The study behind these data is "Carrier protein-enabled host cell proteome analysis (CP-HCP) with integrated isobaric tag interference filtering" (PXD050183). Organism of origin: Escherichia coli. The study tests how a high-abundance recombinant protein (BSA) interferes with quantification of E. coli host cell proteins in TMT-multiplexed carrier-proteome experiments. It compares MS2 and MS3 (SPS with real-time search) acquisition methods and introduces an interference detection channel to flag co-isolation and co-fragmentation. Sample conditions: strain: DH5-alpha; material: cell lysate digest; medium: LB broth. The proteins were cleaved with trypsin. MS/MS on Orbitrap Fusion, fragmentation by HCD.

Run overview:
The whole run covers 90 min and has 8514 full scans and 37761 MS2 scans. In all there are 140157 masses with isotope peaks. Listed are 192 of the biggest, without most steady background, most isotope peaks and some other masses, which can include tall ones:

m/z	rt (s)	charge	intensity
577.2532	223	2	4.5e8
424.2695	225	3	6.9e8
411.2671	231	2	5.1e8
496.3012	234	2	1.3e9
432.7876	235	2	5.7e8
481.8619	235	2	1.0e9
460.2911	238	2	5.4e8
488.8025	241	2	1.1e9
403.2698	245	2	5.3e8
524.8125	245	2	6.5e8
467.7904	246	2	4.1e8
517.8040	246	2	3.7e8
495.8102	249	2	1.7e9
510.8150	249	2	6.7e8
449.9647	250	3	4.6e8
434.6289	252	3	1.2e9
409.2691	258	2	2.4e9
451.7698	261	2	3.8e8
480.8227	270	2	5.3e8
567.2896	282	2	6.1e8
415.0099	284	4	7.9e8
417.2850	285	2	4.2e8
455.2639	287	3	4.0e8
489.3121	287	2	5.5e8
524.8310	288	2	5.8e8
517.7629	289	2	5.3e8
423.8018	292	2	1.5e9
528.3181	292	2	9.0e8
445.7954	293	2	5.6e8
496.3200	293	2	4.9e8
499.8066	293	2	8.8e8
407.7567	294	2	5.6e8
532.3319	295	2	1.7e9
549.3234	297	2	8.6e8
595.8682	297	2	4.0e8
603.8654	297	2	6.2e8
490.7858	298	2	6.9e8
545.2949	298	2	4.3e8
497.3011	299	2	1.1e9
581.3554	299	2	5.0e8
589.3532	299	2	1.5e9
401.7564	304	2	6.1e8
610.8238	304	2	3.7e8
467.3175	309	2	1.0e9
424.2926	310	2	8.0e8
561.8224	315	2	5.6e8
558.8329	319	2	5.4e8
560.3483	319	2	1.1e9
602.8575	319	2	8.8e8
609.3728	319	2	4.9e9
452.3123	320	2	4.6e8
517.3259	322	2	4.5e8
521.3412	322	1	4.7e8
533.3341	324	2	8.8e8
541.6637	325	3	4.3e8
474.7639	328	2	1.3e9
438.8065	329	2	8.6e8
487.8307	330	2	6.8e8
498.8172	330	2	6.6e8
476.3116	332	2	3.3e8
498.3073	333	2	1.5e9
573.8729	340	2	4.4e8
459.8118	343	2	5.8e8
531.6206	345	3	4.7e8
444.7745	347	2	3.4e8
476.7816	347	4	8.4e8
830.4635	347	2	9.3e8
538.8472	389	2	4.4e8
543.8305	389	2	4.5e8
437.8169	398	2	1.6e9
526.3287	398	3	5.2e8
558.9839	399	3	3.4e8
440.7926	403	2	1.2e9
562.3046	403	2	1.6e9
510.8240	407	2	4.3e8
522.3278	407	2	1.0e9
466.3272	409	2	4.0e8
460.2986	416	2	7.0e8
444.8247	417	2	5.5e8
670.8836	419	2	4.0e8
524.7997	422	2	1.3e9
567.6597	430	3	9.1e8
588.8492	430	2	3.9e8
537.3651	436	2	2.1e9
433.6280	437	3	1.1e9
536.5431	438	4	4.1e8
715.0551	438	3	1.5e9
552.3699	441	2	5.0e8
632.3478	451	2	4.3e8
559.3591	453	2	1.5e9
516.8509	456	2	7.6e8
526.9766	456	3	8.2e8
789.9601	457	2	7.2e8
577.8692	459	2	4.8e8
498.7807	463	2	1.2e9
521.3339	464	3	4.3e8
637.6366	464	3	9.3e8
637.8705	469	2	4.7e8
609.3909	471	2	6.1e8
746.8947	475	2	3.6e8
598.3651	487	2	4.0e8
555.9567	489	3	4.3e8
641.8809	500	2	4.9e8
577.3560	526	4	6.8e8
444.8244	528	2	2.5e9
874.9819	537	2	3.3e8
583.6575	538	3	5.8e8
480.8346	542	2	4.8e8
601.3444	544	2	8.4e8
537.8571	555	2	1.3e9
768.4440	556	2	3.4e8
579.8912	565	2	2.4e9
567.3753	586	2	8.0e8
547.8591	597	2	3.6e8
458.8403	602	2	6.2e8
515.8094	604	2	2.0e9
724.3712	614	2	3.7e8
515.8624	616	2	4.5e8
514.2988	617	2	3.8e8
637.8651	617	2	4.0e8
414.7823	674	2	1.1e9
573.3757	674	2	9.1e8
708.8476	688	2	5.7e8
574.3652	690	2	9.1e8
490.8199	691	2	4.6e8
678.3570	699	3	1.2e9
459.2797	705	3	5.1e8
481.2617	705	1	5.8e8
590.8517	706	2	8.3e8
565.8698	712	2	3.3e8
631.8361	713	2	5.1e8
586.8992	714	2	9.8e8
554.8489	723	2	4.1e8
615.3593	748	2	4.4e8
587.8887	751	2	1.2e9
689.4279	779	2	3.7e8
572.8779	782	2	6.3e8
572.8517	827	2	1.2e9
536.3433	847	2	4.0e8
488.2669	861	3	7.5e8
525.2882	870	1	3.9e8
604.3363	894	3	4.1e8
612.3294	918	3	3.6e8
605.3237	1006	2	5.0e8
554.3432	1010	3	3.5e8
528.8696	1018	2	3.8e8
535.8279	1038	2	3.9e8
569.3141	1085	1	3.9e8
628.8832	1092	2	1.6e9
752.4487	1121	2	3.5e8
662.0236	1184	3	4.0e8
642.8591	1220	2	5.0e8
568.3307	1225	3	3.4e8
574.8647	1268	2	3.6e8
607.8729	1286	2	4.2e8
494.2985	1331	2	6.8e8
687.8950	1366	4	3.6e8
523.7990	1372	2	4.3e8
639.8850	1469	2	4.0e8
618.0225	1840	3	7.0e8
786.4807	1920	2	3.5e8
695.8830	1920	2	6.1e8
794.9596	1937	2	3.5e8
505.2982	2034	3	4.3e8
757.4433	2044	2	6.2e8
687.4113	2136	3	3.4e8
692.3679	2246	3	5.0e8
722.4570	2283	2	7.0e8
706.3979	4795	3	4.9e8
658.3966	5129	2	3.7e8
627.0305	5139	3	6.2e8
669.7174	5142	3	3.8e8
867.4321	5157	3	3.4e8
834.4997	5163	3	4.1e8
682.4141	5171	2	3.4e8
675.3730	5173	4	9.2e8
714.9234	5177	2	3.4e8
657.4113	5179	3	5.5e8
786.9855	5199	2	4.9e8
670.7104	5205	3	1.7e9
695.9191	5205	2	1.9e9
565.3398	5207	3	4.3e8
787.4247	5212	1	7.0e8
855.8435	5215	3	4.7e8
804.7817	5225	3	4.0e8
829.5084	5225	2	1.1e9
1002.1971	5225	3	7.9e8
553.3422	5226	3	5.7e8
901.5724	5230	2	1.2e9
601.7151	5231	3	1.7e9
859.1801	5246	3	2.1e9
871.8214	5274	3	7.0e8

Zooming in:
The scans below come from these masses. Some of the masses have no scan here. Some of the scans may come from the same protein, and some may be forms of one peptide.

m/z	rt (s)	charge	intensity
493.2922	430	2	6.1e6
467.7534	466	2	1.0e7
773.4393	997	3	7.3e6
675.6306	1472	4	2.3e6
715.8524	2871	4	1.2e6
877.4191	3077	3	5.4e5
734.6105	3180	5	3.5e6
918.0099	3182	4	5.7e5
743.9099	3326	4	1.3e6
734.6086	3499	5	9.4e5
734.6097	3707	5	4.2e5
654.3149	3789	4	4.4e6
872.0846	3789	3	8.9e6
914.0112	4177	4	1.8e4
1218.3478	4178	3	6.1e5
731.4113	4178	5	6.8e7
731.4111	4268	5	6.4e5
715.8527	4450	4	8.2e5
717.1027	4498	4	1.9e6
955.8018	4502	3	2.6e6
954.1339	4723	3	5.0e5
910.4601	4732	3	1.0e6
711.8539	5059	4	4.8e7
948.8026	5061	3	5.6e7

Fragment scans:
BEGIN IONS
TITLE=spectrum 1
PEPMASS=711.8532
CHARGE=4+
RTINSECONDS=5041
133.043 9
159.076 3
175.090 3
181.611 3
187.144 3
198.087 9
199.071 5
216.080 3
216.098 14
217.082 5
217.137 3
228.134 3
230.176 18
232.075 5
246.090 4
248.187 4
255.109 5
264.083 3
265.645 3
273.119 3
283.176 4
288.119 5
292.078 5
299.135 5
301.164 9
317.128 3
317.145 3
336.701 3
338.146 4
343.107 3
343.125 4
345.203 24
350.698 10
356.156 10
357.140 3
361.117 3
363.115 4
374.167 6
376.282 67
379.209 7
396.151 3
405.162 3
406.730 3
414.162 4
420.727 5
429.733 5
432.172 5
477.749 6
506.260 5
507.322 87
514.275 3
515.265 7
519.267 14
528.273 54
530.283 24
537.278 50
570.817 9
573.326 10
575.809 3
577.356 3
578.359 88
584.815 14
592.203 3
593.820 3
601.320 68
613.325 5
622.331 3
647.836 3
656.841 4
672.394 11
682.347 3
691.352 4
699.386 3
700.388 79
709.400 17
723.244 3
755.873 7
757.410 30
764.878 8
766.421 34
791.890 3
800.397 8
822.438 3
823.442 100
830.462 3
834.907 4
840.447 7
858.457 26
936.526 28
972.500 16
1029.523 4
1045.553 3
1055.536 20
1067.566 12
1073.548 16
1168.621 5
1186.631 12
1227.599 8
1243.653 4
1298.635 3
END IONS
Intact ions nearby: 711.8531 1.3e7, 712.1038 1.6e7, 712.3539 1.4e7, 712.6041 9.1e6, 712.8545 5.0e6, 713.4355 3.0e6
What it could be: {"[+229.1629]-N[+0.9840]GQAVGTNTIGSSEAC[+57.0215]MLGGMAMK[+229.1629]": "98%"}
Protein: Glutamate decarboxylase beta (gadB, P69911) (or a close relative)
Fragment matches: 133.043 = immonium C(cam); 159.076 = int GT; 198.087 = int TN-18; 199.071 = int SE-18; 216.098 = int TN; 217.082 = int SE; 228.134 = int AVG; 232.075 = int AC[+57.0215]; 246.090 = int GGM; 255.109 = int GTN-18; 264.083 = int C[+57.0215]M-28; 273.119 = int GTN; 288.119 = int SEA; 292.078 = int C[+57.0215]M; 299.135 = int TNT-18; 317.128 = int GGMA; 317.145 = int TNT; 343.107 = int EAC[+57.0215]-18; 345.203 = b1; 361.117 = int EAC[+57.0215]; 363.115 = int AC[+57.0215]M; 374.167 = int GTNT; 376.282 = y1; 405.162 = int C[+57.0215]ML; 507.322 = y2; 530.283 = b3; 573.326 = a4; 578.359 = y3; 601.320 = b4; 672.394 = a5; 700.388 = b5; 709.400 = y4; 757.410 = b6; 766.421 = y5; 823.442 = y6; 830.462 = a7; 840.447 = b7-18; 858.457 = b7; 936.526 = y7; 972.500 = b8; 1045.553 = a9; 1055.536 = b9-18; 1067.566 = y8; 1073.548 = b9; 1168.621 = b10-18; 1186.631 = b10; 1227.599 = y9; 1243.653 = b11; 1298.635 = y10

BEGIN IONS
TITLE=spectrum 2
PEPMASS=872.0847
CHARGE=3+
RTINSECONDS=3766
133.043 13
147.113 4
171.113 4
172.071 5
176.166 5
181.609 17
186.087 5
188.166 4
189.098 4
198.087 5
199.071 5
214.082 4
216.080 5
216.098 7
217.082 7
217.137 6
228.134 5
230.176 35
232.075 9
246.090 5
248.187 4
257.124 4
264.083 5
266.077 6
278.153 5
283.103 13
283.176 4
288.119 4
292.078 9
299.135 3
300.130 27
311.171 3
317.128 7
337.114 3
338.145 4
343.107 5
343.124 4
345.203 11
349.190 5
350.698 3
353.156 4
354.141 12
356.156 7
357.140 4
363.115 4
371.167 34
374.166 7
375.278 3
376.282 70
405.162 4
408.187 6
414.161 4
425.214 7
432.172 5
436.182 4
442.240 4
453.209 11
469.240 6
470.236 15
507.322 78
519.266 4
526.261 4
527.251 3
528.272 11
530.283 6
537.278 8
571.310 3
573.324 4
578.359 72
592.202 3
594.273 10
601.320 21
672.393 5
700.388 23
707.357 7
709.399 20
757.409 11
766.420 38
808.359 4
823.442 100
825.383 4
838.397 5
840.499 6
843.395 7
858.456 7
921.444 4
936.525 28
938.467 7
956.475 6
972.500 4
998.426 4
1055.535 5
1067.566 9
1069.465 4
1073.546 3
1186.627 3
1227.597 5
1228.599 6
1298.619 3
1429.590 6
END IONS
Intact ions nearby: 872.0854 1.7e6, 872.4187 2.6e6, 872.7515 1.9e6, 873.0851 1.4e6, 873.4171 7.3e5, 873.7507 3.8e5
Compared with scan 1, this peptide measures about 230.15 Da lighter. Recurring here: that scan's y3, y4, y5, y6, y7, y8, y9 and y10. Moved by the same mass: that scan's b3 to 300.130, b4 to 371.167, b5 to 470.236, b6 to 527.251, b9 to 843.395.
What it could be: {"NGQAVGTNTIGSSEAC[+57.0215]MLGGMAMK[+229.1629]": "99%"}
Protein: Glutamate decarboxylase beta (gadB, P69911) (or a close relative)
Fragment matches: 133.043 = immonium C(cam); 171.113 = int AV; 172.071 = b2; 186.087 = int GQ; 198.087 = int TN-18; 199.071 = int SE-18; 216.098 = int TN; 217.082 = int SE; 228.134 = int AVG; 232.075 = int AC[+57.0215]; 246.090 = int GGM; 257.124 = int GQA; 264.083 = int C[+57.0215]M-28; 283.103 = b3-17; 288.119 = int SEA; 292.078 = int C[+57.0215]M; 300.130 = b3; 317.128 = int GGMA; 353.156 = b4-18; 354.141 = b4-17; 363.115 = int AC[+57.0215]M; 371.167 = b4; 374.166 = int GTNT; 376.282 = y1; 405.162 = int C[+57.0215]ML; 442.240 = a5; 453.209 = b5-17; 470.236 = b5; 507.322 = y2; 527.251 = b6; 578.359 = y3; 709.399 = y4; 766.420 = y5; 823.442 = y6; 825.383 = b9-18; 843.395 = b9; 936.525 = y7; 938.467 = b10-18; 956.475 = b10; 1067.566 = y8; 1227.597 = y9; 1228.599 = y9 isotope; 1298.619 = y10

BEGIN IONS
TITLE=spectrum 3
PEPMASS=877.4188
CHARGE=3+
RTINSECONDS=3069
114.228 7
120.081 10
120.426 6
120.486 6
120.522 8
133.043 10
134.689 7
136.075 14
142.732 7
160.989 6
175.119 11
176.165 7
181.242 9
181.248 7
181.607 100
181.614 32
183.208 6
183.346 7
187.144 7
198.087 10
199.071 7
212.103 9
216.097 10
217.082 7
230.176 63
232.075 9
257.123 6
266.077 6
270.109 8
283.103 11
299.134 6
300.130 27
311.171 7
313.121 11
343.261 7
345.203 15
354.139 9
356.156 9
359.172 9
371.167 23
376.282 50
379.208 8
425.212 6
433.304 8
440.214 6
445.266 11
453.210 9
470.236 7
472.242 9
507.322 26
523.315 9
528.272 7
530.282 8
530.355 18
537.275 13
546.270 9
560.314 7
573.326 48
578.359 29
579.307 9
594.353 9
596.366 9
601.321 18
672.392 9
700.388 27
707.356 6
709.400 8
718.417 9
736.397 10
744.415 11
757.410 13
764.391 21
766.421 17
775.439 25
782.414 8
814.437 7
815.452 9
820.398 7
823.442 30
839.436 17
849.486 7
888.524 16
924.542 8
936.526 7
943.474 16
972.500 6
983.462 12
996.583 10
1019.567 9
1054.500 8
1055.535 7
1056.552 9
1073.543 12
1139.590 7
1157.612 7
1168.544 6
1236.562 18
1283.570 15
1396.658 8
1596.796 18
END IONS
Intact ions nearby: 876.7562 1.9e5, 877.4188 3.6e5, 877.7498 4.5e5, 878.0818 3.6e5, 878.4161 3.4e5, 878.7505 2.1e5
Relative to scan 2, this peptide measures about 16.00 Da heavier. Shared peaks include that scan's b5, y1, y2, y3, y4, y5, y6 and y7.
What it could be: {"NGQAVGTNTIGSSEAC[+57.0215]M[+15.9949]LGGMAMK[+229.1629]": "90%"}
Protein: Glutamate decarboxylase beta (gadB, P69911) (or a close relative)
Fragment matches: 133.043 = immonium C(cam); 283.103 = b3-17; 300.130 = b3; 354.139 = b4-17; 371.167 = b4; 376.282 = y1; 453.210 = b5-17; 470.236 = b5; 507.322 = y2; 578.359 = y3; 709.400 = y4; 766.421 = y5; 820.398 = y22^3+; 823.442 = y6; 936.526 = y7; 1019.567 = y8-64

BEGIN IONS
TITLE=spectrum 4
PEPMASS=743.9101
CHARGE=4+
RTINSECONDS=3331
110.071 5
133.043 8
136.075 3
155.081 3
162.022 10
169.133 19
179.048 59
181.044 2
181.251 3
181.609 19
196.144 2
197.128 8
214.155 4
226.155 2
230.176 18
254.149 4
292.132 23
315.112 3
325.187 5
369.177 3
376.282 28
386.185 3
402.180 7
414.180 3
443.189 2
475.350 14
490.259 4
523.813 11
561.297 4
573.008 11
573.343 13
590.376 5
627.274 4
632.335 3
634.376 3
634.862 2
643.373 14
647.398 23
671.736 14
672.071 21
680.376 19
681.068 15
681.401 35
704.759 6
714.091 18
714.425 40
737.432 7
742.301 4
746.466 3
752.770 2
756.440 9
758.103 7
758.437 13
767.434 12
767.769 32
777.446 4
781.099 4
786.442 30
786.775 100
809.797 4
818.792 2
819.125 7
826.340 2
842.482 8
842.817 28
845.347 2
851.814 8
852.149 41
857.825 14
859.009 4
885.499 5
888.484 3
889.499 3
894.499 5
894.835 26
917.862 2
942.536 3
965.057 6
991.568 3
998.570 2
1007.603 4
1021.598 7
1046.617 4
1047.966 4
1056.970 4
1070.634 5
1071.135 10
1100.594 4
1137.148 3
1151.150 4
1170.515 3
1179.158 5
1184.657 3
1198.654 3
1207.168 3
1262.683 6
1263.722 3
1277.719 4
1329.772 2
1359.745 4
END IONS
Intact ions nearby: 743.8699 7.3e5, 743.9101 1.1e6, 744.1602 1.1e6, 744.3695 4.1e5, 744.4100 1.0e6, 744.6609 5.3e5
What it could be: {"[+229.1629]-MEAAGK[+229.1629]PTDK[+229.1629]PNLVC[+57.0215]GPVQIC[+57.0215]": "99%"}
Protein: Glutamate decarboxylase beta (gadB, P69911) (or a close relative)
Fragment matches: 133.043 = immonium C(cam); 179.048 = y1; 254.149 = int GPV; 292.132 = y2; 325.187 = int PNL; 490.259 = b2; 523.813 = b6^2+; 561.297 = b3; 573.008 = b10^3+; 573.343 = b10^3+ isotope; 632.335 = b4; 643.373 = b12^3+; 680.376 = b9^2+; 681.068 = b13^3+; 681.401 = b13^3+ isotope; 714.091 = b14^3+; 714.425 = b14^3+ isotope; 767.434 = b15^3+; 781.099 = y17^3+; 786.442 = b16^3+; 818.792 = b17^3+; 819.125 = b17^3+ isotope; 851.814 = b18^3+; 859.009 = b10^2+; 894.499 = b19^3+; 1046.617 = b6; 1070.634 = b14^2+; 1071.135 = b14^2+ isotope; 1179.158 = b16^2+; 1359.745 = b9

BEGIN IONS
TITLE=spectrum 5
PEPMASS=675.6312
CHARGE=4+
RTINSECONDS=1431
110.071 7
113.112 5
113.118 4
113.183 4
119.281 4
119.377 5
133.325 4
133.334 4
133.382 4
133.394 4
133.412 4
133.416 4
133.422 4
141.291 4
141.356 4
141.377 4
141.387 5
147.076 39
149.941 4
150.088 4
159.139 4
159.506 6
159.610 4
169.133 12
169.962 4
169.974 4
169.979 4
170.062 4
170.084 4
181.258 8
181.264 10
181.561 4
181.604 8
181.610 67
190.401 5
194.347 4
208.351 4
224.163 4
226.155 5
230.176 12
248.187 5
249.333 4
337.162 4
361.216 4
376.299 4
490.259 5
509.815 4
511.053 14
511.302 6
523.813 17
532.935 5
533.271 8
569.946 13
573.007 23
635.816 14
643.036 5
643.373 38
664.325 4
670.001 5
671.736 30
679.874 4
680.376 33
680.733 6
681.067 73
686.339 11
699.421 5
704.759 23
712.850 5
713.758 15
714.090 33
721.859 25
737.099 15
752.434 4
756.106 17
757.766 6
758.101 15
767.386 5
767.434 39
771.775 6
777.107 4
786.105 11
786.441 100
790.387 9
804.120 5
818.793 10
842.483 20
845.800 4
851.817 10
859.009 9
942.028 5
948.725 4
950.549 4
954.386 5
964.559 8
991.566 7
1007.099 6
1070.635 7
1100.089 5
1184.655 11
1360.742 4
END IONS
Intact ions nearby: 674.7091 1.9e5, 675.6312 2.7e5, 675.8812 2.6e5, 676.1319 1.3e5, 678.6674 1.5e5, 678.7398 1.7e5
Compared with scan 4, this peptide measures about 273.12 Da lighter. Recurring here: that scan's b12^3+, b13^3+, b14^2+, b14^3+, b15^3+, b16^3+, b17^3+ and b18^3+.
What it could be: {"[+229.1629]-MEAAGK[+229.1629]PTDK[+229.1629]PNLVC[+57.0215]GPVQ": "98%"}
Protein: Glutamate decarboxylase beta (gadB, P69911) (or a close relative)
Fragment matches: 147.076 = y1; 361.216 = b1; 490.259 = b2; 523.813 = b6^2+; 573.007 = b10^3+; 643.373 = b12^3+; 680.376 = b9^2+; 681.067 = b13^3+; 714.090 = b14^3+; 767.434 = b15^3+; 786.441 = b16^3+; 818.793 = b17^3+; 851.817 = b18^3+; 859.009 = b10^2+; 964.559 = b12^2+; 1070.635 = b14^2+

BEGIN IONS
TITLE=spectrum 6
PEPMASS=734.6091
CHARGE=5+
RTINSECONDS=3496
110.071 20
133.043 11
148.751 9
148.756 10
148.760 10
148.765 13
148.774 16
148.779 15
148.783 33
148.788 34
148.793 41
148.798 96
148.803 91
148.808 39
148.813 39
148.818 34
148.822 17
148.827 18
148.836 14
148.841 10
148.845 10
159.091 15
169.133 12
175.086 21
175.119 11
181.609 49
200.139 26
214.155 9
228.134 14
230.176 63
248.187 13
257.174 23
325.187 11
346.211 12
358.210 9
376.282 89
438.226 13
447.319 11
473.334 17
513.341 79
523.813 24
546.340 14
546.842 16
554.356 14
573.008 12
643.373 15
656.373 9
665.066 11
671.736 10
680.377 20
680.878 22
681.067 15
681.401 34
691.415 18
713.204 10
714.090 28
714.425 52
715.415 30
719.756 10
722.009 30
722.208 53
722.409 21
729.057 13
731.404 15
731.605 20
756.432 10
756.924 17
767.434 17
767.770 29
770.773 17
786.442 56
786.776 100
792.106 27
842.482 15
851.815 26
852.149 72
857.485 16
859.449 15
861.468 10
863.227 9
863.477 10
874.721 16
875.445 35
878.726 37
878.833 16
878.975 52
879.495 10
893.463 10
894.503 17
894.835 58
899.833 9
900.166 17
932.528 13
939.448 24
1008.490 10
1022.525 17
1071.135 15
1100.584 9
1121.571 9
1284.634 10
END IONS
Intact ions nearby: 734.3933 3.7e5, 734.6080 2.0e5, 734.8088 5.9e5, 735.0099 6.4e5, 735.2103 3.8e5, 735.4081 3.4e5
Against scan 4, this peptide measures about 696.40 Da heavier. The peaks in common include scan 4's b10^3+, b12^3+, b13^3+, b14^3+, b15^3+, b16^3+, b18^3+ and b19^3+. Shifted by that mass: that scan's y1 to 875.445 (y4 here).
What it could be: {"[+229.1629]-MEAAGK[+229.1629]PTDK[+229.1629]PNLVC[+57.0215]GPVQIC[+57.0215]W[+15.9949]HK[+229.1629]": "95%"}
Protein: Glutamate decarboxylase beta (gadB, P69911) (or a close relative)
Fragment matches: 110.071 = immonium H; 133.043 = immonium C(cam); 159.091 = immonium W; 257.174 = y2^2+; 325.187 = int PNL; 358.210 = y3^2+; 376.282 = y1; 438.226 = y4^2+; 513.341 = y2; 523.813 = b6^2+; 573.008 = b10^3+; 643.373 = b12^3+; 680.377 = b9^2+; 680.878 = b9^2+ isotope; 681.067 = b13^3+; 681.401 = b13^3+ isotope; 714.090 = b14^3+; 714.425 = b14^3+ isotope; 715.415 = y3; 767.434 = b15^3+; 767.770 = b15^3+ isotope; 770.773 = y15^3+; 786.442 = b16^3+; 786.776 = b16^3+ isotope; 851.815 = b18^3+; 852.149 = b18^3+ isotope; 875.445 = y4; 894.503 = b19^3+

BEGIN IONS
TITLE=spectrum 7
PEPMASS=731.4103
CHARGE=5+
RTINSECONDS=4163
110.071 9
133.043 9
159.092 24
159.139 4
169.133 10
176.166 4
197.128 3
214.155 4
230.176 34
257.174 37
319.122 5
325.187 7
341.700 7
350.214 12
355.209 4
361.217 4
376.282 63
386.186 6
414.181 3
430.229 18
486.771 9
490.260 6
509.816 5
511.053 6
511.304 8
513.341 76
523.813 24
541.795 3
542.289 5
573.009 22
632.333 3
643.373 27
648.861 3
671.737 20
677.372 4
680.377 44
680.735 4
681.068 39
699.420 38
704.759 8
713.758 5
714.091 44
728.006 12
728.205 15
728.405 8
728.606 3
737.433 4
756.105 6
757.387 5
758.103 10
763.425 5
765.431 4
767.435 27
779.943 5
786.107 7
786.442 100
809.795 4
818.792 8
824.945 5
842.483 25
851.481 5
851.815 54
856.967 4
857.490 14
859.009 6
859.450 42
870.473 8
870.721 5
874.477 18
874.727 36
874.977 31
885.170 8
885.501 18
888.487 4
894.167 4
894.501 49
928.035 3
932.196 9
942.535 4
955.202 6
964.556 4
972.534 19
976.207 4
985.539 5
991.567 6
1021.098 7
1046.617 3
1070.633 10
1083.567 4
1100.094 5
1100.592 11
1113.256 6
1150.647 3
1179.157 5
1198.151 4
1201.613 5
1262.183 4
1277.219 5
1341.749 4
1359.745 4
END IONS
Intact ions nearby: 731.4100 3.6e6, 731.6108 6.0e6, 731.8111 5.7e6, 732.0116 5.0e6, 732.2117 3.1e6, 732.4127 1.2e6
Against scan 6, this peptide measures about 15.99 Da lighter. The peaks in common include that scan's b14^3+, b15^3+, b16^3+, b18^3+, b19^3+, y1, y2 and y2^2+. Moved by the same mass, divided by the ion's charge: that scan's y3 to 699.420, y3^2+ to 350.214, y4 to 859.450, y4^2+ to 430.229, y15^3+ to 765.431.
What it could be: {"[+229.1629]-MEAAGK[+229.1629]PTDK[+229.1629]PNLVC[+57.0215]GPVQIC[+57.0215]WHK[+229.1629]": "99%"}
Protein: Glutamate decarboxylase beta (gadB, P69911) (or a close relative)
Fragment matches: 110.071 = immonium H; 133.043 = immonium C(cam); 159.092 = immonium W; 169.133 = int PV-28; 197.128 = int PV; 257.174 = y2^2+; 325.187 = int PNL; 341.700 = y3-17^2+; 350.214 = y3^2+; 361.217 = b1; 376.282 = y1; 414.181 = int VC[+57.0215]GP; 430.229 = y4^2+; 486.771 = y5^2+; 490.260 = b2; 513.341 = y2; 523.813 = b6^2+; 542.289 = y6-17^2+; 573.009 = b10^3+; 632.333 = b4; 643.373 = b12^3+; 648.861 = y8^2+; 677.372 = y9^2+; 680.377 = b9^2+; 681.068 = b13^3+; 699.420 = y3; 714.091 = b14^3+; 728.006 = precursor-17^5+; 728.205 = precursor-17^5+ isotope; 728.405 = precursor-17^5+ 2nd isotope; 728.606 = precursor-17^5+ 3rd isotope; 757.387 = y10^2+; 765.431 = y15^3+; 767.435 = b15^3+; 786.442 = b16^3+; 818.792 = b17^3+; 851.815 = b18^3+; 859.009 = b10^2+; 859.450 = y4; 894.501 = b19^3+; 932.196 = b20^3+; 964.556 = b12^2+; 972.534 = y5; 985.539 = b21^3+; 1021.098 = b13^2+; 1046.617 = b6; 1070.633 = b14^2+; 1083.567 = y6-17; 1100.592 = y6; 1150.647 = b15^2+; 1179.157 = b16^2+; 1277.219 = b18^2+; 1359.745 = b9

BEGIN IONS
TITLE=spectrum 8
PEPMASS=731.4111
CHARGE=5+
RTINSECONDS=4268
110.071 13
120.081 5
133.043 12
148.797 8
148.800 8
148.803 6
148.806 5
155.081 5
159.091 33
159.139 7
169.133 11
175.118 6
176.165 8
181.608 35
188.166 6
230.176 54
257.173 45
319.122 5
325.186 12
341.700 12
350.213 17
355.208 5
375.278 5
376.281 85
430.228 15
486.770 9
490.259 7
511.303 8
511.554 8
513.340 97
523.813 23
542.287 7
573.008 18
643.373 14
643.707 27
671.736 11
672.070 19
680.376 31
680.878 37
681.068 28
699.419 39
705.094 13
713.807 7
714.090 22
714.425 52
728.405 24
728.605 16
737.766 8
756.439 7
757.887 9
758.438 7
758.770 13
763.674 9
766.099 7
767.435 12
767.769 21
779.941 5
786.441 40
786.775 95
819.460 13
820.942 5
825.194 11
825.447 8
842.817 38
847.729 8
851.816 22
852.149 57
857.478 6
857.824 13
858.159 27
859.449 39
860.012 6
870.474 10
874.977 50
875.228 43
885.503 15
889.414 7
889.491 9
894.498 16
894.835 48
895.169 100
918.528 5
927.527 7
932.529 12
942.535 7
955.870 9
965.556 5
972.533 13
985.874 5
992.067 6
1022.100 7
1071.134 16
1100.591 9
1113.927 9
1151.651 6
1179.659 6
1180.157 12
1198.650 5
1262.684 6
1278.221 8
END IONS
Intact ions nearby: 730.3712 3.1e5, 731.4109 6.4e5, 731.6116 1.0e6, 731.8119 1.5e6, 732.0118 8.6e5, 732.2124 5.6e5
Same precursor as scan 7, but 2 min later. The peaks in common include scan 7's y2^2+, y3, y3^2+, y4, y4^2+, y5, y5^2+ and y6.
What it could be: {"[+229.1629]-MEAAGK[+229.1629]PTDK[+229.1629]PNLVC[+57.0215]GPVQIC[+57.0215]WHK[+229.1629]": "99%"}
Protein: Glutamate decarboxylase beta (gadB, P69911) (or a close relative)
Fragment matches: 110.071 = immonium H; 133.043 = immonium C(cam); 159.091 = immonium W; 257.173 = y2^2+; 341.700 = y3-17^2+; 350.213 = y3^2+; 376.281 = y1; 430.228 = y4^2+; 486.770 = y5^2+; 490.259 = b2; 513.340 = y2; 523.813 = b6^2+; 542.287 = y6-17^2+; 573.008 = b10^3+; 643.373 = b12^3+; 643.707 = b12^3+ isotope; 680.376 = b9^2+; 680.878 = b9^2+ isotope; 681.068 = b13^3+; 699.419 = y3; 714.090 = b14^3+; 714.425 = b14^3+ isotope; 767.435 = b15^3+; 767.769 = b15^3+ isotope; 786.441 = b16^3+; 786.775 = b16^3+ isotope; 851.816 = b18^3+; 852.149 = b18^3+ isotope; 859.449 = y4; 894.498 = b19^3+; 894.835 = b19^3+ isotope; 895.169 = b19^3+ 2nd isotope; 972.533 = y5; 1100.591 = y6

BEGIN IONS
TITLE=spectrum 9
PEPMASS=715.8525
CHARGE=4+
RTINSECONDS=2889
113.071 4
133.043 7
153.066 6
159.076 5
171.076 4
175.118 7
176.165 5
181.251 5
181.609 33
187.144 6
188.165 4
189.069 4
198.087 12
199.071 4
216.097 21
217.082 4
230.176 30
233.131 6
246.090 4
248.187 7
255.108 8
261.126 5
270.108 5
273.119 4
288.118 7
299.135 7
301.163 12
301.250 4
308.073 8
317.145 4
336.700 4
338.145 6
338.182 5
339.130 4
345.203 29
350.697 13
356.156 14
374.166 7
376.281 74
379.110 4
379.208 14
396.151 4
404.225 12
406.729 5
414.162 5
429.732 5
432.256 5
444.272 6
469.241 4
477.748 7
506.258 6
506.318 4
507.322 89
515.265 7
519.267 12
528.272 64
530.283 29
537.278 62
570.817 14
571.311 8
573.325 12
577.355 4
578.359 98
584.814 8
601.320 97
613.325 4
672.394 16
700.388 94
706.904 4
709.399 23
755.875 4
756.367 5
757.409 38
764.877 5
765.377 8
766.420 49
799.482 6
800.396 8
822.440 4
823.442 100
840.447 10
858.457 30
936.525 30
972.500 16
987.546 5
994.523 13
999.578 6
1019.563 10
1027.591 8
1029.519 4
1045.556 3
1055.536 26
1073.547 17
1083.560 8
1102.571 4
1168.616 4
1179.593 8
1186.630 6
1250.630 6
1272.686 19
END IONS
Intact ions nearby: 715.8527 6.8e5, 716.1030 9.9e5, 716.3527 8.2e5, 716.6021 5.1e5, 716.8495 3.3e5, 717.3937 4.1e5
Compared with scan 1, the neutral mass is about 16.00 Da heavier. Shared peaks include scan 1's b10, y1, y2, y3, y4, y5, y6 and y7. Shifted by that mass: that scan's y8 to 1083.560.
What it could be: {"[+229.1629]-N[+0.9840]GQAVGTNTIGSSEAC[+57.0215]M[+15.9949]LGGMAMK[+229.1629]": "98%"}
Protein: Glutamate decarboxylase beta (gadB, P69911) (or a close relative)
Fragment matches: 133.043 = immonium C(cam); 159.076 = int GT; 189.069 = int GM; 198.087 = int TN-18; 199.071 = int SE-18; 216.097 = int TN; 217.082 = int SE; 233.131 = int M[+15.9949]L-28; 246.090 = int GGM; 255.108 = int GTN-18; 261.126 = int M[+15.9949]L; 270.108 = int SEA-18; 273.119 = int GTN; 288.118 = int SEA; 299.135 = int TNT-18; 308.073 = int C[+57.0215]M[+15.9949]; 317.145 = int TNT; 345.203 = b1; 376.281 = y1; 379.110 = int AC[+57.0215]M[+15.9949]; 507.322 = y2; 530.283 = b3; 573.325 = a4; 578.359 = y3; 601.320 = b4; 672.394 = a5; 700.388 = b5; 709.399 = y4; 757.409 = b6; 766.420 = y5; 823.442 = y6; 840.447 = b7-18; 858.457 = b7; 936.525 = y7; 972.500 = b8; 1019.563 = y8-64; 1045.556 = a9; 1055.536 = b9-18; 1073.547 = b9; 1083.560 = y8; 1168.616 = b10-18; 1179.593 = y9-64; 1186.630 = b10; 1250.630 = y10-64

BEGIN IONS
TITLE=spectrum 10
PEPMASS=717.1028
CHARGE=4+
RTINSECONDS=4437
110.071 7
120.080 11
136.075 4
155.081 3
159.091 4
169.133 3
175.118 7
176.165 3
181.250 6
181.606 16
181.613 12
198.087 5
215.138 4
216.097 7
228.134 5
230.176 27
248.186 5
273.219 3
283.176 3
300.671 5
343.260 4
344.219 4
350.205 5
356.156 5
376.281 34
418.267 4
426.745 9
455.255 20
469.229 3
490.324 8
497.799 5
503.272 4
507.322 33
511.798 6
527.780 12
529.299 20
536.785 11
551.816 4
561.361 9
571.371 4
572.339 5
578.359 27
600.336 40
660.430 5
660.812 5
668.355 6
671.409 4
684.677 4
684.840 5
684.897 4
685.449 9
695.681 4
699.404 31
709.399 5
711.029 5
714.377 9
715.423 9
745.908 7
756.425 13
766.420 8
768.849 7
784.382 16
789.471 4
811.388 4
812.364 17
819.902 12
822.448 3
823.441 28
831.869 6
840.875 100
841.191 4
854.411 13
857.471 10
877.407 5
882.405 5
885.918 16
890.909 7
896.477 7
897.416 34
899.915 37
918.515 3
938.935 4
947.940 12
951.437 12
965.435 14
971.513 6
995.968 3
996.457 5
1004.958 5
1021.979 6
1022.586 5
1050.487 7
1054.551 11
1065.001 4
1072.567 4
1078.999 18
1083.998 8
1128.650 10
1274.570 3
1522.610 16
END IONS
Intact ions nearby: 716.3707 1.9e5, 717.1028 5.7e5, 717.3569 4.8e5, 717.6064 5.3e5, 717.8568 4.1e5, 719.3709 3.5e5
Against scan 2, this peptide measures about 251.15 Da heavier. Recurring here: scan 2's y1, y2, y3, y4, y5 and y6.
What it could be: {"[+229.1629]-NGQAVGTNTIGSSEAC[+57.0215]MLGGMAMK[+229.1629] plus a sodium ion in place of a proton (+21.982 Da), site not determined": "90%"}
Protein: Glutamate decarboxylase beta (gadB, P69911) (or a close relative)
Fragment matches: 198.087 = int TN-18; 215.138 = int TI; 216.097 = int TN; 228.134 = int AVG; 344.219 = b1; 376.281 = y1; 507.322 = y2; 529.299 = b3; 572.339 = a4; 578.359 = y3; 600.336 = b4; 671.409 = a5; 699.404 = b5; 709.399 = y4; 756.425 = b6; 766.420 = y5; 768.849 = y12^2+; 812.364 = y13^2+; 823.441 = y6; 831.869 = y14-18^2+; 840.875 = y14^2+; 857.471 = b7; 897.416 = y15^2+; 938.935 = y16-18^2+; 947.940 = y16^2+; 971.513 = b8; 995.968 = y17-18^2+; 996.457 = y17-17^2+; 1004.958 = y17^2+; 1054.551 = b9-18; 1072.567 = b9; 1083.998 = y19^2+

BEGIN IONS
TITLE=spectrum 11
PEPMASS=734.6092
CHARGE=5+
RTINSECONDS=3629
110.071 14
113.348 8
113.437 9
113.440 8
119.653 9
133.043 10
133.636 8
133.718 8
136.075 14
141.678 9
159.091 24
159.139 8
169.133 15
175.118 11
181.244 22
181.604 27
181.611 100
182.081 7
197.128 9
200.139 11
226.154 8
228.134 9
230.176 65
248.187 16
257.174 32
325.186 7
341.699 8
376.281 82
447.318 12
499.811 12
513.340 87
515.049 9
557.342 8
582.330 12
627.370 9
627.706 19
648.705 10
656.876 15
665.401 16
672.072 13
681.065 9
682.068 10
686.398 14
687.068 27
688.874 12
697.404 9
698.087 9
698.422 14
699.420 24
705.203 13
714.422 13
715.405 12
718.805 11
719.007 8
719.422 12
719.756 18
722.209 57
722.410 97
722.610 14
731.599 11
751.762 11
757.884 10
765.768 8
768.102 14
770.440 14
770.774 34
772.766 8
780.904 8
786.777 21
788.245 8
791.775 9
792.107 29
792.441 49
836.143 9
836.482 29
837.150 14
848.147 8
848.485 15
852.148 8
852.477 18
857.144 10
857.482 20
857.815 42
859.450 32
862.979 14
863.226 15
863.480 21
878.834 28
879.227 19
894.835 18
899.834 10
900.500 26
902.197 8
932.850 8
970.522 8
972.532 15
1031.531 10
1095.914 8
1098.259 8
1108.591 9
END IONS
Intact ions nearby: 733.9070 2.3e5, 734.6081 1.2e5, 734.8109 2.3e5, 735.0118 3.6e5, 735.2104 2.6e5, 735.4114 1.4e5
The same precursor as scan 6, but 2 min later. A modification may sit on another residue here, which would move the fragments between the two sites. Recurring here: scan 6's y1, y2 and y2^2+.
What it could be: {"[+229.1629]-M[+15.9949]EAAGK[+229.1629]PTDK[+229.1629]PNLVC[+57.0215]GPVQIC[+57.0215]WHK[+229.1629]": "99%"}
Protein: Glutamate decarboxylase beta (gadB, P69911) (or a close relative)
Fragment matches: 110.071 = immonium H; 133.043 = immonium C(cam); 159.091 = immonium W; 257.174 = y2^2+; 341.699 = y3-17^2+; 376.281 = y1; 513.340 = y2; 648.705 = b12^3+; 686.398 = b13^3+; 699.420 = y3; 719.422 = b14^3+; 719.756 = b14^3+ isotope; 772.766 = b15^3+; 791.775 = b16^3+; 857.144 = b18^3+; 857.482 = b18^3+ isotope; 857.815 = b18^3+ 2nd isotope; 859.450 = y4; 899.834 = b19^3+; 972.532 = y5

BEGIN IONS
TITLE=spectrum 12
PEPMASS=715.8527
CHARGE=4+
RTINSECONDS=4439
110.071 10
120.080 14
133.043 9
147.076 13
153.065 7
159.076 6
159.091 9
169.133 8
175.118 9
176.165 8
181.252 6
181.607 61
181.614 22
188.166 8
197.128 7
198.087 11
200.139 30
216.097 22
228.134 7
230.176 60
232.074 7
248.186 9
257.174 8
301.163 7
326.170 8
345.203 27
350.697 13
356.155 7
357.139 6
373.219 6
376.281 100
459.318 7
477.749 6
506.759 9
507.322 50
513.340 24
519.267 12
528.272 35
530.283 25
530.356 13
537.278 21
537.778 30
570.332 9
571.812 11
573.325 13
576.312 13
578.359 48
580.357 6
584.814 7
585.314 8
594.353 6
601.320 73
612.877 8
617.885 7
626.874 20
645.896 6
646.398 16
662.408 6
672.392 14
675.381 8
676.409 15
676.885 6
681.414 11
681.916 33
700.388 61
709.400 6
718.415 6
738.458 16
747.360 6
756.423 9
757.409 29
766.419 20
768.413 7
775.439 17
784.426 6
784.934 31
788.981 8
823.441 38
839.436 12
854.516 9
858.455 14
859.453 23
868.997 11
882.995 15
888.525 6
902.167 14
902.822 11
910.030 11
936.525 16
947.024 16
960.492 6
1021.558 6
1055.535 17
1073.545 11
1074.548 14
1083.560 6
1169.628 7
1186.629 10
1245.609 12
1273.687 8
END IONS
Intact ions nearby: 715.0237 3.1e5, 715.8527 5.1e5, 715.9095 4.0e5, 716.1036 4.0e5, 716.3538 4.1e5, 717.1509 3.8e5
The same precursor as scan 9, but 26 min later. Recurring here: that scan's y1, y2, y3, y4, y5, y6, y7 and y8.
What it could be: {"[+229.1629]-N[+0.9840]GQAVGTNTIGSSEAC[+57.0215]M[+15.9949]LGGMAMK[+229.1629]": "95%"}
Protein: Glutamate decarboxylase beta (gadB, P69911) (or a close relative)
Fragment matches: 133.043 = immonium C(cam); 228.134 = int AVG; 345.203 = b1; 376.281 = y1; 507.322 = y2; 530.283 = b3; 573.325 = a4; 578.359 = y3; 601.320 = b4; 672.392 = a5; 700.388 = b5; 709.400 = y4; 757.409 = b6; 766.419 = y5; 823.441 = y6; 858.455 = b7; 936.525 = y7; 1055.535 = b9-18; 1073.545 = b9; 1074.548 = b9 isotope; 1083.560 = y8; 1169.628 = b10-17; 1186.629 = b10

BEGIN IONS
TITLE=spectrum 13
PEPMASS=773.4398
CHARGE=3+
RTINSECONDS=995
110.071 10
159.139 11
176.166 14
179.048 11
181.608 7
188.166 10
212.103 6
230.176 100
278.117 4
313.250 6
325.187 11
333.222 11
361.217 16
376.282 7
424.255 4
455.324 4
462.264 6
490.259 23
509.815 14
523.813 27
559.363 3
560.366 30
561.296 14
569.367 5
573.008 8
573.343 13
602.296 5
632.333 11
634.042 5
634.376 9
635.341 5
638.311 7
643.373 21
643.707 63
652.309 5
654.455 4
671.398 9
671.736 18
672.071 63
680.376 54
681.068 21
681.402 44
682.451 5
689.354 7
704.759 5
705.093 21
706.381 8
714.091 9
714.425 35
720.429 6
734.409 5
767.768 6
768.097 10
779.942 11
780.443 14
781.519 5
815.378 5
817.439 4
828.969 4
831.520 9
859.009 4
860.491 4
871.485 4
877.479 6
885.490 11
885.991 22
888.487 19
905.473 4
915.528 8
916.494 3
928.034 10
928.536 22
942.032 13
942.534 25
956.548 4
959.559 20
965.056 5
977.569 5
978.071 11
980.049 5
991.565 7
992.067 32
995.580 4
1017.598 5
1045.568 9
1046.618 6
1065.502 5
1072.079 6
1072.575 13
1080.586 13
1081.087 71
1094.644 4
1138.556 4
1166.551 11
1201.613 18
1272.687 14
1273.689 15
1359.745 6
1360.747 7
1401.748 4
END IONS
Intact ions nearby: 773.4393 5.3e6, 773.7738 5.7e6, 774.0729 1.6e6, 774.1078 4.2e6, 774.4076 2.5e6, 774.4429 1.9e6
Against scan 5, this peptide measures about 381.20 Da lighter. The peaks in common include scan 5's b1, b2, b6^2+, b9^2+ and b10^2+.
What it could be: {"[+229.1629]-MEAAGK[+229.1629]PTDK[+229.1629]PNLVC[+57.0215]": "99%"}
Protein: Glutamate decarboxylase beta (gadB, P69911) (or a close relative)
Fragment matches: 179.048 = y1; 278.117 = y2; 333.222 = a1; 361.217 = b1; 462.264 = a2; 490.259 = b2; 523.813 = b6^2+; 561.296 = b3; 569.367 = int K[+229.1629]PN; 602.296 = y5; 632.333 = b4; 671.398 = int K[+229.1629]PTD; 680.376 = b9^2+; 682.451 = int K[+229.1629]PNL; 689.354 = b5; 767.768 = precursor-17^3+; 768.097 = precursor-17^3+ isotope; 859.009 = b10^2+; 942.534 = y6-17; 959.559 = y6; 1046.618 = b6; 1272.687 = y9; 1273.689 = y9 isotope; 1359.745 = b9; 1360.747 = b9 isotope

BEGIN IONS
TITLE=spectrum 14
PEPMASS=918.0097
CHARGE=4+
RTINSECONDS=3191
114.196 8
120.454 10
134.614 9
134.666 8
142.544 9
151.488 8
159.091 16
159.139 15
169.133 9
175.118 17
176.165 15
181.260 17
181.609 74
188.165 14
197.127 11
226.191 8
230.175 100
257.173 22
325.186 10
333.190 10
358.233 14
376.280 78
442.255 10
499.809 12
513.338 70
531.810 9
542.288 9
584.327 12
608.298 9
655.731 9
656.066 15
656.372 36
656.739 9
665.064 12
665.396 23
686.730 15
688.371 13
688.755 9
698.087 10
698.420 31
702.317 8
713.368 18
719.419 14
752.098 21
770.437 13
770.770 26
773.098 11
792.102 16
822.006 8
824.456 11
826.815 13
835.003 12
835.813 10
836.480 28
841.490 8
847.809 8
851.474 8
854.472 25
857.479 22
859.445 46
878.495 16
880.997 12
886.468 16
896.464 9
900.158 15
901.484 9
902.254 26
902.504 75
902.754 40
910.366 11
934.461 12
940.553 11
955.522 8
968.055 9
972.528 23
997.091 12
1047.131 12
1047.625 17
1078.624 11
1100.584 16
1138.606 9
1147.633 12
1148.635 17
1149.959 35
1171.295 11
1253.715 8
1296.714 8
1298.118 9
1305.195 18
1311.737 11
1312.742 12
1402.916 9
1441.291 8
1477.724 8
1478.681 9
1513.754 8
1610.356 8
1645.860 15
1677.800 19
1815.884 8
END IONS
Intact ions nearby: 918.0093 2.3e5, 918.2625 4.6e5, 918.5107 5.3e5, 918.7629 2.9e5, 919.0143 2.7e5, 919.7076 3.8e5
Same neutral mass as scan 11, in a different charge state, but 7 min earlier. The peaks in common include that scan's b14^3+, y1, y2, y2^2+, y4 and y5.
What it could be: {"[+229.1629]-M[+15.9949]EAAGK[+229.1629]PTDK[+229.1629]PNLVC[+57.0215]GPVQIC[+57.0215]WHK[+229.1629]": "90%"}
Protein: Glutamate decarboxylase beta (gadB, P69911) (or a close relative)
Fragment matches: 159.091 = immonium W; 257.173 = y2^2+; 325.186 = int PNL; 376.280 = y1; 442.255 = b2-64; 513.338 = y2; 531.810 = b6^2+; 542.288 = y6-17^2+; 584.327 = b4-64; 688.371 = b9^2+; 719.419 = b14^3+; 859.445 = y4; 972.528 = y5; 1078.624 = b14^2+; 1100.584 = y6; 1147.633 = y15^2+; 1296.714 = y8; 1311.737 = b9-64; 1312.742 = b9-64 isotope; 1513.754 = y10

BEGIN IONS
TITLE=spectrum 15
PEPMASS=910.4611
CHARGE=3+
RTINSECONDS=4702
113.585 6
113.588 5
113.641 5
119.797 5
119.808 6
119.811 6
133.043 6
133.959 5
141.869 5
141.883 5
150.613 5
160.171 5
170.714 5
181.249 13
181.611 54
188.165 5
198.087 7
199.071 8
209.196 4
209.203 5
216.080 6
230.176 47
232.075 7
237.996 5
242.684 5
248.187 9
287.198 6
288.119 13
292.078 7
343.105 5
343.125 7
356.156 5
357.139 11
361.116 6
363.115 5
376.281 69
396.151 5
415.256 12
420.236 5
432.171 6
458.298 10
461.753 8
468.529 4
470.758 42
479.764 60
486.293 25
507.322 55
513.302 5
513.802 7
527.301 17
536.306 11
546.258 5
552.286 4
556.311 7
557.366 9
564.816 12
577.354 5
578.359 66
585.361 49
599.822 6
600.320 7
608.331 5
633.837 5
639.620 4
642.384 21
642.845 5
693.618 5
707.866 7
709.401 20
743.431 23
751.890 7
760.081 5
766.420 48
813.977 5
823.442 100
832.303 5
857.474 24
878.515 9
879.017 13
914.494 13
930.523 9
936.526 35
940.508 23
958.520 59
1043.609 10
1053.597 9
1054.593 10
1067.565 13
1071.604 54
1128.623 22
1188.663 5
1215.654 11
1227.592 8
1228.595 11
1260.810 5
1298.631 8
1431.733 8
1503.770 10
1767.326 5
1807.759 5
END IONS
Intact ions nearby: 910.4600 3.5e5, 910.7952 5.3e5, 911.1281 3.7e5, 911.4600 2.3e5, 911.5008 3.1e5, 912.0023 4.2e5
Relative to scan 2, this peptide measures about 115.13 Da heavier. Shared peaks include that scan's y3, y4, y5, y6, y7, y8, y9 and y10. Moved by the same mass: that scan's b2 to 287.198 (b1 here), b3 to 415.256 (b2 here), b4 to 486.293 (b3 here), b5 to 585.361 (b4 here), b6 to 642.384 (b5 here).
What it could be: {"[+229.1629]-GQAVGTNTIGSSEAC[+57.0215]MLGGMAMK[+229.1629]": "99%"}
Protein: Glutamate decarboxylase beta (gadB, P69911) (or a close relative)
Fragment matches: 133.043 = immonium C(cam); 232.075 = int AC[+57.0215]; 287.198 = b1; 288.119 = int SEA; 292.078 = int C[+57.0215]M; 363.115 = int AC[+57.0215]M; 376.281 = y1; 415.256 = b2; 458.298 = a3; 486.293 = b3; 507.322 = y2; 557.366 = a4; 578.359 = y3; 585.361 = b4; 642.384 = b5; 709.401 = y4; 743.431 = b6; 766.420 = y5; 823.442 = y6; 857.474 = b7; 930.523 = a8; 936.526 = y7; 940.508 = b8-18; 958.520 = b8; 1043.609 = a9; 1053.597 = b9-18; 1054.593 = b9-17; 1067.565 = y8; 1071.604 = b9; 1128.623 = b10; 1215.654 = b11; 1227.592 = y9; 1228.595 = y9 isotope; 1298.631 = y10; 1431.733 = b13

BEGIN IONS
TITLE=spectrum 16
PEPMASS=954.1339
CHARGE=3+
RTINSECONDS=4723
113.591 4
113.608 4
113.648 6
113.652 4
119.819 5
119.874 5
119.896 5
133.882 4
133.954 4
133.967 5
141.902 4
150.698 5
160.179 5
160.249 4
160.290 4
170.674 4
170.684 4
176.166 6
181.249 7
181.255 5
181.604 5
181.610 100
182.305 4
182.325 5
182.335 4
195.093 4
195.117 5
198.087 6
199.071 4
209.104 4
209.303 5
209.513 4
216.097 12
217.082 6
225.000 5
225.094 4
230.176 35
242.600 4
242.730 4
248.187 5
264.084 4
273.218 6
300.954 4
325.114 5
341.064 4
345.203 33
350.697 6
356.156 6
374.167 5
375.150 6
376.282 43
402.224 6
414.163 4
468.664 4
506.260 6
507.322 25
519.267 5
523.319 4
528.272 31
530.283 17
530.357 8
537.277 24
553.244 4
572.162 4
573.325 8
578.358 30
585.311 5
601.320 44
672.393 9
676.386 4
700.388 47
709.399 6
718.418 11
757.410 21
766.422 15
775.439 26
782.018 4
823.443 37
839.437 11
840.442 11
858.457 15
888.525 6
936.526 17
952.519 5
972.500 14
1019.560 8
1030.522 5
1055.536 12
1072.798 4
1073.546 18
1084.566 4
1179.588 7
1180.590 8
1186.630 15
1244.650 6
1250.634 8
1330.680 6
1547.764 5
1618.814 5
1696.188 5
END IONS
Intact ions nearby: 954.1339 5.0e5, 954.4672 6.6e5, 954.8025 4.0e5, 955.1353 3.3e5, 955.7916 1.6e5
Same neutral mass as scan 9, at another charge, but 31 min later. The peaks in common include that scan's b10, y1, y2, y3, y4, y5, y6 and y7.
What it could be: {"[+229.1629]-N[+0.9840]GQAVGTNTIGSSEAC[+57.0215]M[+15.9949]LGGMAMK[+229.1629]": "99%"}
Protein: Glutamate decarboxylase beta (gadB, P69911) (or a close relative)
Fragment matches: 199.071 = int SE-18; 216.097 = int TN; 217.082 = int SE; 345.203 = b1; 376.282 = y1; 402.224 = b2; 507.322 = y2; 530.283 = b3; 573.325 = a4; 578.358 = y3; 601.320 = b4; 672.393 = a5; 700.388 = b5; 709.399 = y4; 757.410 = b6; 766.422 = y5; 823.443 = y6; 840.442 = b7-18; 858.457 = b7; 936.526 = y7; 972.500 = b8; 1019.560 = y8-64; 1055.536 = b9-18; 1073.546 = b9; 1186.630 = b10; 1250.634 = y10-64; 1330.680 = b12

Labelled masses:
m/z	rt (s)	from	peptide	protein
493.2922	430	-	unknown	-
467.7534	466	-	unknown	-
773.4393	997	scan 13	[+229.1629]-MEAAGK[+229.1629]PTDK[+229.1629]PNLVC[+57.0215]	gadB (or a close relative)
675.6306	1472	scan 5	[+229.1629]-MEAAGK[+229.1629]PTDK[+229.1629]PNLVC[+57.0215]GPVQ	gadB (or a close relative)
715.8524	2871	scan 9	[+229.1629]-N[+0.9840]GQAVGTNTIGSSEAC[+57.0215]M[+15.9949]LGGMAMK[+229.1629]	gadB (or a close relative)
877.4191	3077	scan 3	NGQAVGTNTIGSSEAC[+57.0215]M[+15.9949]LGGMAMK[+229.1629]	gadB (or a close relative)
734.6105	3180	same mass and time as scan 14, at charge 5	[+229.1629]-M[+15.9949]EAAGK[+229.1629]PTDK[+229.1629]PNLVC[+57.0215]GPVQIC[+57.0215]WHK[+229.1629]	gadB (or a close relative)
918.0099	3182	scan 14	[+229.1629]-M[+15.9949]EAAGK[+229.1629]PTDK[+229.1629]PNLVC[+57.0215]GPVQIC[+57.0215]WHK[+229.1629]	gadB (or a close relative)
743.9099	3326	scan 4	[+229.1629]-MEAAGK[+229.1629]PTDK[+229.1629]PNLVC[+57.0215]GPVQIC[+57.0215]	gadB (or a close relative)
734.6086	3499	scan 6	[+229.1629]-MEAAGK[+229.1629]PTDK[+229.1629]PNLVC[+57.0215]GPVQIC[+57.0215]W[+15.9949]HK[+229.1629]	gadB (or a close relative)
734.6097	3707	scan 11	[+229.1629]-M[+15.9949]EAAGK[+229.1629]PTDK[+229.1629]PNLVC[+57.0215]GPVQIC[+57.0215]WHK[+229.1629]	gadB (or a close relative)
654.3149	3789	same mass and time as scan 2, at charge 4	NGQAVGTNTIGSSEAC[+57.0215]MLGGMAMK[+229.1629]	gadB (or a close relative)
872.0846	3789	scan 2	NGQAVGTNTIGSSEAC[+57.0215]MLGGMAMK[+229.1629]	gadB (or a close relative)
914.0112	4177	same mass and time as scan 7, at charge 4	[+229.1629]-MEAAGK[+229.1629]PTDK[+229.1629]PNLVC[+57.0215]GPVQIC[+57.0215]WHK[+229.1629]	gadB (or a close relative)
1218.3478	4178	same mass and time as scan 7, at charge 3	[+229.1629]-MEAAGK[+229.1629]PTDK[+229.1629]PNLVC[+57.0215]GPVQIC[+57.0215]WHK[+229.1629]	gadB (or a close relative)
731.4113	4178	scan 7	[+229.1629]-MEAAGK[+229.1629]PTDK[+229.1629]PNLVC[+57.0215]GPVQIC[+57.0215]WHK[+229.1629]	gadB (or a close relative)
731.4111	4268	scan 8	[+229.1629]-MEAAGK[+229.1629]PTDK[+229.1629]PNLVC[+57.0215]GPVQIC[+57.0215]WHK[+229.1629]	gadB (or a close relative)
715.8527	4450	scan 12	[+229.1629]-N[+0.9840]GQAVGTNTIGSSEAC[+57.0215]M[+15.9949]LGGMAMK[+229.1629]	gadB (or a close relative)
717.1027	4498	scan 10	[+229.1629]-NGQAVGTNTIGSSEAC[+57.0215]MLGGMAMK[+229.1629] + a sodium ion in place of a proton (+21.982 Da) (site open)	gadB (or a close relative)
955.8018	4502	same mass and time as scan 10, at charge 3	[+229.1629]-NGQAVGTNTIGSSEAC[+57.0215]MLGGMAMK[+229.1629] plus a sodium ion in place of a proton (+21.982 Da), site not determined	gadB (or a close relative)
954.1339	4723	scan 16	[+229.1629]-N[+0.9840]GQAVGTNTIGSSEAC[+57.0215]M[+15.9949]LGGMAMK[+229.1629]	gadB (or a close relative)
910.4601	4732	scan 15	[+229.1629]-GQAVGTNTIGSSEAC[+57.0215]MLGGMAMK[+229.1629]	gadB (or a close relative)
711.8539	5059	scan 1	[+229.1629]-N[+0.9840]GQAVGTNTIGSSEAC[+57.0215]MLGGMAMK[+229.1629]	gadB (or a close relative)
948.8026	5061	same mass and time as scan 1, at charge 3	[+229.1629]-N[+0.9840]GQAVGTNTIGSSEAC[+57.0215]MLGGMAMK[+229.1629]	gadB (or a close relative)

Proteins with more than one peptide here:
- Scans 1, 2, 3, 4, 5, 6, 7, 8, 9, 10, 11, 12, 13, 14, 15 and 16: 6 peptides of Glutamate decarboxylase beta (gadB, P69911). These scans cover residues 115-138 and 145-168 of its 466 residues. Each could also come from a close relative.